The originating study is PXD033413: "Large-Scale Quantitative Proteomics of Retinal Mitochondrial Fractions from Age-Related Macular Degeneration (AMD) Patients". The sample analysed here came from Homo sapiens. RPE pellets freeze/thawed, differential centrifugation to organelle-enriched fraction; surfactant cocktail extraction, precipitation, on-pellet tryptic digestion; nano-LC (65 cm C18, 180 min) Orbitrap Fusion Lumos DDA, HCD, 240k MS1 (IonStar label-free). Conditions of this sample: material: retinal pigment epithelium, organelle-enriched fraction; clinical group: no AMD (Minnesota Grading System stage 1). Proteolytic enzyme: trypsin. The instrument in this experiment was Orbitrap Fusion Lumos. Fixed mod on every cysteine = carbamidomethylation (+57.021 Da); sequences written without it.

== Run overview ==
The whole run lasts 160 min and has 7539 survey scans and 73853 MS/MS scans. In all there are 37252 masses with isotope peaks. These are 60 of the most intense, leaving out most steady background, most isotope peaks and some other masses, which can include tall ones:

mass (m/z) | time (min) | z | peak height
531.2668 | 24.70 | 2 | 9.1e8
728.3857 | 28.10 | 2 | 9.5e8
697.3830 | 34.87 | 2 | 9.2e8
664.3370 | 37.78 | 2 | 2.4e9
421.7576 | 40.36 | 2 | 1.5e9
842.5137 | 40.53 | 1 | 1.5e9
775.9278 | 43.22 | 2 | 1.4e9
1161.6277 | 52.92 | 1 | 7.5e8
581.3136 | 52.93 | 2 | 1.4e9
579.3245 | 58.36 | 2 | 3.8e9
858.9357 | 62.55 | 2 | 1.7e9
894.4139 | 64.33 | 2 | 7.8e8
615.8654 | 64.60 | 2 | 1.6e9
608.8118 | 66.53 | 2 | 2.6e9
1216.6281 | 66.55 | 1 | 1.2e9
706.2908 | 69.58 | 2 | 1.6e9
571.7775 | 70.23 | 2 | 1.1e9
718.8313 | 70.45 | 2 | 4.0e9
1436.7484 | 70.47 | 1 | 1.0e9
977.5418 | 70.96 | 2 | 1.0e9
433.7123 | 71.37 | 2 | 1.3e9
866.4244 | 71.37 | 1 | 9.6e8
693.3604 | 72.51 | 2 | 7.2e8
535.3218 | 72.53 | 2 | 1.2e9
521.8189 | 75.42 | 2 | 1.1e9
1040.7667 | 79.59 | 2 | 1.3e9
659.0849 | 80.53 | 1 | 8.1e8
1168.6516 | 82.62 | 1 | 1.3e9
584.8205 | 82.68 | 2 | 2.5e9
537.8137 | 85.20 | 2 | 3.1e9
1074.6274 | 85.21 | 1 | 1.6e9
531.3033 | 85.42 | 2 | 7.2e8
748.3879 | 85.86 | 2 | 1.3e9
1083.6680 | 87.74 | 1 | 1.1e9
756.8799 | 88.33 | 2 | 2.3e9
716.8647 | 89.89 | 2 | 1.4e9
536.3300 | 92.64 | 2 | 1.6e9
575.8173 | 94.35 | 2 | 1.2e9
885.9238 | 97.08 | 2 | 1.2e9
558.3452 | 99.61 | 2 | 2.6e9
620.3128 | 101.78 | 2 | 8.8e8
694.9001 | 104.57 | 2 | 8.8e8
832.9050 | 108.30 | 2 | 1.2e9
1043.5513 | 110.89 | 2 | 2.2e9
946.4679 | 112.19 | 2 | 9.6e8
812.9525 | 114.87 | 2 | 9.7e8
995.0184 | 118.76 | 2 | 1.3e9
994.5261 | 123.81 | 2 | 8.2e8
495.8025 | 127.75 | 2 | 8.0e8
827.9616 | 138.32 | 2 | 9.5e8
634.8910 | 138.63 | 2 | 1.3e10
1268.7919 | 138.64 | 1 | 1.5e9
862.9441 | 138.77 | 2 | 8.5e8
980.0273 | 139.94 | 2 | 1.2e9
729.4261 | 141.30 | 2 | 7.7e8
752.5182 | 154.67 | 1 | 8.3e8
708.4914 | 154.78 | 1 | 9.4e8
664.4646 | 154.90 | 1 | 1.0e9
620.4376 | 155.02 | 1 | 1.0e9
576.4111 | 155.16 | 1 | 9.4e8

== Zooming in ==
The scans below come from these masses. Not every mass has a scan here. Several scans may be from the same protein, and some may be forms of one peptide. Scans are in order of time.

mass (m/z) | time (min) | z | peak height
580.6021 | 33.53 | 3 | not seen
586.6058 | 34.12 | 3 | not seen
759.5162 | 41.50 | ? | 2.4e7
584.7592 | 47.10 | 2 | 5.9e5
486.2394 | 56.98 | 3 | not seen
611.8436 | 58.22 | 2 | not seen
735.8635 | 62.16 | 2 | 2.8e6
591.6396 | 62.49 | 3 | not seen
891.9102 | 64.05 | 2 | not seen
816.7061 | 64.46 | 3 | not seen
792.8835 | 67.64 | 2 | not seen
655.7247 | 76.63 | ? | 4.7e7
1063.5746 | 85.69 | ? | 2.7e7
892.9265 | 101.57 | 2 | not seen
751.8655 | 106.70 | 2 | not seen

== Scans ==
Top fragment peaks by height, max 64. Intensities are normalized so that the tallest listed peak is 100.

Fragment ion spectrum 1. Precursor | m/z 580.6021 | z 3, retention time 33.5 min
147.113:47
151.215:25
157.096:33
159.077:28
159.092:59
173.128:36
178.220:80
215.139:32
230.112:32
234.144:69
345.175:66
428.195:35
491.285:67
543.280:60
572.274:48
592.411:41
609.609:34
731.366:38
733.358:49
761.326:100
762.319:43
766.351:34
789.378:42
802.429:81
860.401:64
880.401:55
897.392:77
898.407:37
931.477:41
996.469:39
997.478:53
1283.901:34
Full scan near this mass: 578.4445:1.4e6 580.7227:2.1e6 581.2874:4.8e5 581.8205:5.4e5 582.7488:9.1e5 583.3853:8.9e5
Fragment annotation:
mz,ion
147.113,y1
159.092,imm. W
234.144,y2
345.175,y3-H2O
428.195,b4-H2O
491.285,y4
731.366,y12-H2O++
733.358,y6-H2O
761.326,b6
860.401,b7
880.401,y7
Proposed peptide: YD[Dehydrated]GKWEVEEMKESK (confidence 0.20); YDGKWE[Dehydrated]VEEMKESK (confidence 0.15); other (confidence 0.65)
Protein: Calnexin (CANX, P27824), if the peptide is right

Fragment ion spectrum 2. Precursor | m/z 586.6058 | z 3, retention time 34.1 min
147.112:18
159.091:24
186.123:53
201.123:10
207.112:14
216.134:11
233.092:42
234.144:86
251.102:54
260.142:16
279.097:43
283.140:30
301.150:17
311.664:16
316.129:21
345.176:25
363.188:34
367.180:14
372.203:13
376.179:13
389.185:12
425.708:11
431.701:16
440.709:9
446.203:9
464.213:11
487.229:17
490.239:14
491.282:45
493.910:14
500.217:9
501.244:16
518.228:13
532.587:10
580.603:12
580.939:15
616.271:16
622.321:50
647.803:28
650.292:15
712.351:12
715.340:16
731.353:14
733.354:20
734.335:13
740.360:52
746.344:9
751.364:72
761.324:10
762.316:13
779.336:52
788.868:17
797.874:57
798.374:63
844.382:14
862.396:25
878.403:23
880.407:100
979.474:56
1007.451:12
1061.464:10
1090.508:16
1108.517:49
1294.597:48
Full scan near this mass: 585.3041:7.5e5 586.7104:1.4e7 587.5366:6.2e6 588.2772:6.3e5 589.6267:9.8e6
Fragment annotation:
mz,ion
147.112,y1
159.091,imm. W
186.123,internal GK
216.134,y2-H2O
234.144,y2
251.102,a2
260.142,internal MK
279.097,b2
301.150,internal DGK
311.664,y5++
316.129,internal WE
345.176,y3-H2O
363.188,y3
367.180,y6-H2O++
372.203,internal GKW
389.185,internal EMK
431.701,y7-H2O++
440.709,y7++
446.203,b4-H2O
464.213,b4
487.229,internal DGKW
490.239,y8++
491.282,y4
493.910,y12+++
501.244,internal GKWE
518.228,internal EEMK
580.603,precursor-H2O+++
580.939,precursor-H2O+++ iso1
622.321,y5
647.803,y10++
650.292,b5
731.353,y12-H2O++
733.354,y6-H2O
734.335,y6-NH3
740.360,y12++
751.364,y6
761.324,b6-H2O
779.336,b6
788.868,y13-H2O++
797.874,y13++
798.374,y13++ iso1
862.396,y7-H2O
878.403,b7
880.407,y7
979.474,y8
1007.451,b8
1090.508,y9-H2O
1108.517,y9
1294.597,y10
Proposed peptide: YDGKWEVEEMKESK (confidence 0.99)
Protein: Calnexin (CANX, P27824)

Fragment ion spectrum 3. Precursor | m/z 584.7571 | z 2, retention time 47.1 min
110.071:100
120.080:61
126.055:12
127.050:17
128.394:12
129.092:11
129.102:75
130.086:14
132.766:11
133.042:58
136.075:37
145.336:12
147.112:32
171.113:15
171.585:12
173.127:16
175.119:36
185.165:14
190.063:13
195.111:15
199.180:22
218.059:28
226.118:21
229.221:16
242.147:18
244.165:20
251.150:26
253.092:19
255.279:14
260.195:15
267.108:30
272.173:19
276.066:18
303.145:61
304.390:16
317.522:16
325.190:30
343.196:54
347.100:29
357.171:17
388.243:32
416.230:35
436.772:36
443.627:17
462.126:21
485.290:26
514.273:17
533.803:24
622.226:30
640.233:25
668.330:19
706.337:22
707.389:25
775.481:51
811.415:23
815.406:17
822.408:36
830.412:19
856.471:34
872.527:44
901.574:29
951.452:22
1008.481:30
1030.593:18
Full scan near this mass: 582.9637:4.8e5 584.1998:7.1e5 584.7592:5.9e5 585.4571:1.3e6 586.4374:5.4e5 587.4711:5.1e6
Fragment annotation:
mz,ion
110.071,imm. H
120.080,imm. F
133.042,a1
136.075,imm. Y
190.063,a2
218.059,b2
303.145,y2
347.100,b3
416.230,y3
462.126,b4
707.389,y5
822.408,y6
951.452,y7
1008.481,y8
Proposed peptide: CGEDYKLHF (confidence 0.99)
Protein: Calnexin (CANX, P27824) (or a close relative)

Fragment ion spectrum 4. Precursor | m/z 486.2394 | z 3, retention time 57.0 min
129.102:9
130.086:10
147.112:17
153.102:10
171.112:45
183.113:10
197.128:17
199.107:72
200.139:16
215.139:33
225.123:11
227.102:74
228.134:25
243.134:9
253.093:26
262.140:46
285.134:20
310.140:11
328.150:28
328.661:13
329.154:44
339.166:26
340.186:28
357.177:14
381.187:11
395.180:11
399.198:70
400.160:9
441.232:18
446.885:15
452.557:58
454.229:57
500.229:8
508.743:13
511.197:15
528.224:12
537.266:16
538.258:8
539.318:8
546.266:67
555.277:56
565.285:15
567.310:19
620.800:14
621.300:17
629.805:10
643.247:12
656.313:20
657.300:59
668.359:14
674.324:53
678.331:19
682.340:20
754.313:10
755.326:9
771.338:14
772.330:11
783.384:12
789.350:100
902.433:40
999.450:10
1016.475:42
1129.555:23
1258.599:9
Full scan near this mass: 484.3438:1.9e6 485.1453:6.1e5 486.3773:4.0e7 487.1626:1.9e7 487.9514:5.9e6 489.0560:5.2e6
Fragment annotation:
mz,ion
129.102,y1-H2O
130.086,y1-NH3
147.112,y1
171.112,a2
199.107,b2
200.139,internal LN-CO
215.139,internal EL-CO
225.123,internal EL-H2O
227.102,internal PE
228.134,internal LN
243.134,internal EL
253.093,internal HD
262.140,y2
285.134,internal FH
310.140,b3-H2O
328.150,b3
328.661,y5-H2O++
329.154,y5-NH3++
339.166,internal ELN-H2O
340.186,internal PEL
357.177,internal ELN
381.187,y3-H2O
395.180,y6++
399.198,y3
400.160,internal FHD
441.232,b4
452.557,y11+++
454.229,internal PELN
500.229,y8-NH3++
508.743,y8++
537.266,b5-H2O
546.266,y4
555.277,b5
565.285,y9++
567.310,internal PELNL
620.800,y10-H2O++
621.300,y10-H2O++ iso1
629.805,y10++
656.313,y5-H2O
657.300,y5-NH3
668.359,b6
674.324,y5
678.331,y11++
682.340,internal PELNLD
771.338,y6-H2O
772.330,y6-NH3
783.384,b7
789.350,y6
902.433,y7
999.450,y8-NH3
1016.475,y8
1129.555,y9
1258.599,y10
Proposed peptide: TPELNLDQFHDK (confidence 0.99)
Protein: Calnexin (CANX, P27824)

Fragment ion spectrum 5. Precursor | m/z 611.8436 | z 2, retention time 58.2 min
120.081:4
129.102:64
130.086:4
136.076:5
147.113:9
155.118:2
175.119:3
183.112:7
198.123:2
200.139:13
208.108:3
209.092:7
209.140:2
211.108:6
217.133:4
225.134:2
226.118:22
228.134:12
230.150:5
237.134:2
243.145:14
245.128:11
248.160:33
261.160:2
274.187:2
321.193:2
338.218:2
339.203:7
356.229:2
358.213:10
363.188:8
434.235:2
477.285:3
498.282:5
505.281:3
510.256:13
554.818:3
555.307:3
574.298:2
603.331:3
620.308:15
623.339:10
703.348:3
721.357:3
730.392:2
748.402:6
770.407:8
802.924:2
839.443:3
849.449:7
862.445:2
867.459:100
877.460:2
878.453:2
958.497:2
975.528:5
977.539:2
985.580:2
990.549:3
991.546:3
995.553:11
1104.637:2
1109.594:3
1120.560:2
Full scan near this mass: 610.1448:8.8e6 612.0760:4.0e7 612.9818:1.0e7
Fragment annotation:
mz,ion
120.081,imm. F
129.102,y1-H2O
130.086,y1-NH3
147.113,y1
200.139,a2
211.108,b2-NH3
217.133,internal PF-CO
228.134,b2
230.150,y2-H2O
243.145,internal NK
245.128,internal PF
248.160,y2
261.160,internal FL
338.218,b3-H2O
339.203,b3-NH3
356.229,b3
358.213,internal PFL
363.188,y3
434.235,y7++
498.282,y8++
505.281,internal PFLF
510.256,y4
555.307,y9++
603.331,precursor-NH3++
620.308,internal PFLFD
623.339,y5
721.357,internal PFLFDT
770.407,y6
849.449,y7-H2O
867.459,y7
958.497,b8-NH3
975.528,b8
977.539,y8-H2O
995.553,y8
1109.594,y9
Proposed peptide: LNKPFLFDTK (confidence 0.99)
Protein: Calnexin (CANX, P27824)

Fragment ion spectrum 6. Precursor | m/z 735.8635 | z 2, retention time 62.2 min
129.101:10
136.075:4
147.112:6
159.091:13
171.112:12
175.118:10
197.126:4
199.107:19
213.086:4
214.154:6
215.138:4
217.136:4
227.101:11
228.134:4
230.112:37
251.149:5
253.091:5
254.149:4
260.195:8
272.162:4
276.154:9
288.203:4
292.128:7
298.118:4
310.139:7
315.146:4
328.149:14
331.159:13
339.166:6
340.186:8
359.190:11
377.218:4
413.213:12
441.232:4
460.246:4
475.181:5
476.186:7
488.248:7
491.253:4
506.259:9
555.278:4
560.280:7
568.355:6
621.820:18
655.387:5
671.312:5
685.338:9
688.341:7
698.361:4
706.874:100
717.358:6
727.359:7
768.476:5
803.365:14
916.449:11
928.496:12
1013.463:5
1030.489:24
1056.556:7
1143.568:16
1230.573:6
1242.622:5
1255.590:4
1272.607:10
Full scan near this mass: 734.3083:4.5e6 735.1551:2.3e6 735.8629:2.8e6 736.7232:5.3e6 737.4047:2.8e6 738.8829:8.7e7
Fragment annotation: nothing assigned
Proposed peptide: no confident match

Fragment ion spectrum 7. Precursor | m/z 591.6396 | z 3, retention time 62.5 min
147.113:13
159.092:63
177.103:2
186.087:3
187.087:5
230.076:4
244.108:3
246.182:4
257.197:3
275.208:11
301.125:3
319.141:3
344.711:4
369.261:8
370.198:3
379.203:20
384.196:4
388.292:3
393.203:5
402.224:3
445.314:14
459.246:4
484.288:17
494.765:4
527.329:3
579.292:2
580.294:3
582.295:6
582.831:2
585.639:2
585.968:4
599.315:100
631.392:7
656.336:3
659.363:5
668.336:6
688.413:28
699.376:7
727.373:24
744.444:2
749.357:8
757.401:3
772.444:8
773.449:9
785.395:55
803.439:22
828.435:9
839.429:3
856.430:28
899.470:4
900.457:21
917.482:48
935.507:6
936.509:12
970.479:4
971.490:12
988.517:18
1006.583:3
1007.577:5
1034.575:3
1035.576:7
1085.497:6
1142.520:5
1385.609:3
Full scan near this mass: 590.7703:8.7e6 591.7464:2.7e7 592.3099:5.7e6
Fragment annotation:
mz,ion
147.113,y1
159.092,imm. W
186.087,internal AN
230.076,internal ND
244.108,internal GW
257.197,y2-H2O
275.208,y2
344.711,y6++
369.261,b3
384.196,b6-H2O++
388.292,y3
393.203,b6++
402.224,y7++
445.314,y4
459.246,y8++
484.288,b4
494.765,y9++
579.292,y10-NH3++
582.295,b5-NH3
585.639,precursor-H2O+++
585.968,precursor-NH3+++
599.315,b5
631.392,y5
688.413,y6
757.401,a6
785.395,b6
803.439,y7
828.435,a7
856.430,b7
899.470,y8-H2O
900.457,y8-NH3
917.482,y8
970.479,b8
971.490,y9-NH3
988.517,y9
1085.497,b9
1142.520,b10
1385.609,b12
Proposed peptide: RIVDDWANDGWGLKK (confidence 0.99)
Protein: Calnexin (CANX, P27824)
Probably mixed in: RFQINIYVK/2 at m/z 590.84, with y2 246.182, b5 659.363, b6 772.444, b7 935.507, b8 1034.575

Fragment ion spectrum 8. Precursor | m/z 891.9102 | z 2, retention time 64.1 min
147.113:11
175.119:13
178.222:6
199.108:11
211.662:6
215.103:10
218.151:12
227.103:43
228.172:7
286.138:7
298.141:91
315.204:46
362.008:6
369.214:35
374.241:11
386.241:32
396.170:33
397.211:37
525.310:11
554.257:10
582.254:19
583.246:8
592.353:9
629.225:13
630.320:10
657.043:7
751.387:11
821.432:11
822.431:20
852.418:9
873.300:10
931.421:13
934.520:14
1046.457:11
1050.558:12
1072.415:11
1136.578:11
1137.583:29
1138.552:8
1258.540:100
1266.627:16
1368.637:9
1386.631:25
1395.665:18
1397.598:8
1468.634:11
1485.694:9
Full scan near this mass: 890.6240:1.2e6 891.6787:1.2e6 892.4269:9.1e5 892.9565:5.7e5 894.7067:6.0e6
Fragment annotation:
mz,ion
147.113,y1
199.108,a2
218.151,y2
227.103,b2
228.172,internal VK
298.141,b3
315.204,y3
369.214,y4-NH3
386.241,y4
397.211,b4
525.310,b5
629.225,internal PDDWD
630.320,y6
852.418,b8
931.421,y8
1046.457,y9
1258.540,y11
1368.637,y12-H2O
1386.631,y12
1397.598,b12
1468.634,b13
1485.694,y13
Proposed peptide: PEAVKPDDWDEDAPAK (confidence 0.99)
Protein: Calnexin (CANX, P27824)

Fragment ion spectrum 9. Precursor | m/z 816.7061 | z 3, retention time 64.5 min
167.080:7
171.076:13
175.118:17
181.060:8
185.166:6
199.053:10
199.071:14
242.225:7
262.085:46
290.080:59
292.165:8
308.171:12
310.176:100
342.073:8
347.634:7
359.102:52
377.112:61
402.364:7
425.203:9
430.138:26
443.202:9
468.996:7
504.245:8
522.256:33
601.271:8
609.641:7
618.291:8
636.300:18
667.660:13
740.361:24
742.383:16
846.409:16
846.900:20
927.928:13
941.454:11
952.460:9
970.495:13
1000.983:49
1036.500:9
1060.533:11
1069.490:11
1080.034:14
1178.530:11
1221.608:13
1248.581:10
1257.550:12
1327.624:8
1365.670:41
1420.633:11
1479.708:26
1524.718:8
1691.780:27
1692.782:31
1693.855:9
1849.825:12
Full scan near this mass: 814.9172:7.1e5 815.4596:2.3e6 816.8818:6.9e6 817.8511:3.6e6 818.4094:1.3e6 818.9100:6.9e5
Fragment annotation:
mz,ion
262.085,a2
290.080,b2
292.165,y2-H2O
310.176,y2
359.102,b3-H2O
377.112,b3
425.203,y3
430.138,b4-H2O
504.245,y4-H2O
522.256,y4
636.300,y5
846.409,y7-H2O
952.460,y16++
1000.983,y17++
1036.500,y18++
1060.533,y9
Proposed peptide: CESAPGCGVWQRPVIDNPN[Deamidated]YK (confidence 0.90)
Protein: Calnexin (CANX, P27824)

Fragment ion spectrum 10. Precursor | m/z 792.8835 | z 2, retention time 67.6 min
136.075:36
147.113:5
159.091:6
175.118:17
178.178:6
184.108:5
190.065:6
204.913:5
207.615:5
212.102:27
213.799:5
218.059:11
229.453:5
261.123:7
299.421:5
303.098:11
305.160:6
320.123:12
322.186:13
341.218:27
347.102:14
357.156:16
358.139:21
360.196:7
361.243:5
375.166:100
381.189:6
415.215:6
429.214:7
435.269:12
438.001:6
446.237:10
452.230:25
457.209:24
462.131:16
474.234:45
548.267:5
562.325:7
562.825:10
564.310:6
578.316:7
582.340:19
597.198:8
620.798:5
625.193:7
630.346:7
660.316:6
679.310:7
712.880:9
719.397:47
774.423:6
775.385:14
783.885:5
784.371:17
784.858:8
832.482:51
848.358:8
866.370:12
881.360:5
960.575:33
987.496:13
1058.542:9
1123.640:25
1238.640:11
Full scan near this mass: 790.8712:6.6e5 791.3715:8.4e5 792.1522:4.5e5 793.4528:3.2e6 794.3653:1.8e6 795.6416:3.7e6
Against scan 3, the neutral mass is about 416.25 Da heavier. Recurring here: scan 3's b2, b3 and b4. Shifted by that mass: that scan's y2 to 719.397 (y5 here), y3 to 832.482 (y6 here), y5 to 1123.640 (y8 here).
Fragment annotation:
mz,ion
136.075,imm. Y
175.118,y1
190.065,a2
218.059,b2
305.160,y2-NH3
322.186,y2
347.102,b3
435.269,y3
462.131,b4
562.325,y8++
562.825,y8++ iso1
582.340,y4
597.198,a5
625.193,b5
719.397,y5
783.885,precursor-H2O++
784.371,precursor-NH3++
832.482,y6
848.358,b7-H2O
866.370,b7
960.575,y7
1123.640,y8
Proposed peptide: CGEDYKLHFIFR (confidence 0.99)
Protein: Calnexin (CANX, P27824) (or a close relative)

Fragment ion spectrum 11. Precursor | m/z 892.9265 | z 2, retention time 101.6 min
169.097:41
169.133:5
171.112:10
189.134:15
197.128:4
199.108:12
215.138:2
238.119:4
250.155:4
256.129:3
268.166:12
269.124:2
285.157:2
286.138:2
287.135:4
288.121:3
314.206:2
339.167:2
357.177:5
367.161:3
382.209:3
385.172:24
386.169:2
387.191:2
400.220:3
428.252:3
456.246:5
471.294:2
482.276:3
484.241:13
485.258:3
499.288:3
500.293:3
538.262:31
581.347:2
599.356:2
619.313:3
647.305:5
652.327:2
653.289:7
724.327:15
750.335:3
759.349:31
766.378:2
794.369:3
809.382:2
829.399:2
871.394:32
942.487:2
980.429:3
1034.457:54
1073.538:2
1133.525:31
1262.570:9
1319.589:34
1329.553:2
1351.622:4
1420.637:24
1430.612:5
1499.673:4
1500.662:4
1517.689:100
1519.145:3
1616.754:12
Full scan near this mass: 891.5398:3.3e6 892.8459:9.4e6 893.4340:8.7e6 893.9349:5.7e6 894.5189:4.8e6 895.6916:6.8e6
Fragment annotation:
mz,ion
169.097,b2
169.133,internal PV-CO
171.112,internal PT-CO
189.134,y1
197.128,internal PV
199.108,internal PT
238.119,internal PTG-H2O
250.155,b3-H2O
256.129,internal PTG
268.166,b3
286.138,internal GEV
287.135,y2-NH3
288.121,internal TGE
385.172,internal PTGE
484.241,internal PTGEV
538.262,y4
647.305,internal PTGEVY
652.327,b7
653.289,y5
724.327,y6
759.349,y13++
871.394,y7
1034.457,y8
1133.525,y9
1262.570,y10
1319.589,y11
1420.637,y12
1499.673,y13-H2O
1500.662,y13-NH3
1517.689,y13
1616.754,y14
Proposed peptide: APVPTGEVYFADSFDR[Methyl] (confidence 0.90)
Protein: Calnexin (CANX, P27824)

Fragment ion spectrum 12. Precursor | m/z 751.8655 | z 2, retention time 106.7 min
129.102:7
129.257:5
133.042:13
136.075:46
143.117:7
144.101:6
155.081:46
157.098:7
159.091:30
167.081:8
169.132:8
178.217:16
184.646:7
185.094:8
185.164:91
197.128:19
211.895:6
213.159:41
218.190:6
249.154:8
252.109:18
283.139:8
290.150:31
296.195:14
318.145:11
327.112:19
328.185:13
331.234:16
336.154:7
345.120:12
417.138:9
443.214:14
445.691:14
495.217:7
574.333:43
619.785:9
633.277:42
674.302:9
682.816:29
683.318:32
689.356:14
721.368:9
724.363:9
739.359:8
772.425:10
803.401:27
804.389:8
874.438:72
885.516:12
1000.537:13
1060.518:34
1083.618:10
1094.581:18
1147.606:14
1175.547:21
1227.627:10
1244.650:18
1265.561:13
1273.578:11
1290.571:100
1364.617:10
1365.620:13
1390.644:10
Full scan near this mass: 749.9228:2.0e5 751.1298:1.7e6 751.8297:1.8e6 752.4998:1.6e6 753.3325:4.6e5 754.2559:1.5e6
Fragment annotation: nothing assigned
Proposed peptide: no peptide assigned

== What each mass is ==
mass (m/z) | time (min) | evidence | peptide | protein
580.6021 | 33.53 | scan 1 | YD[Dehydrated]GKWEVEEMKESK (only a guess) | CANX, if the peptide is right
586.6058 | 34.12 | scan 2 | YDGKWEVEEMKESK | CANX
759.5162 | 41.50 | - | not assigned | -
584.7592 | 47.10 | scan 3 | CGEDYKLHF | CANX (or a close relative)
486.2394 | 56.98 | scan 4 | TPELNLDQFHDK | CANX
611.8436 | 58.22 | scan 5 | LNKPFLFDTK | CANX
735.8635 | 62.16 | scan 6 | not assigned | -
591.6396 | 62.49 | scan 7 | RIVDDWANDGWGLKK | CANX
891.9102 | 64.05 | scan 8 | PEAVKPDDWDEDAPAK | CANX
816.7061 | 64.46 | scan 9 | CESAPGCGVWQRPVIDNPN[Deamidated]YK | CANX
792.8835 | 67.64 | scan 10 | CGEDYKLHFIFR | CANX (or a close relative)
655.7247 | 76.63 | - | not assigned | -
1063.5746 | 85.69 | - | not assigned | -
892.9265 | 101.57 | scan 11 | APVPTGEVYFADSFDR[Methyl] | CANX
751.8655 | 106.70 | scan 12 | not assigned | -

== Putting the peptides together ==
- Scans 2, 3, 4, 5, 7, 8, 9, 10 and 11: 9 peptides of Calnexin (CANX, P27824). These scans cover residues 62-77, 100-113, 135-144, 171-182, 194-205, 296-311, 360-380 and 445-459 of its 592 residues. 2 of the peptides could also come from a close relative. Scan 1 may belong here too.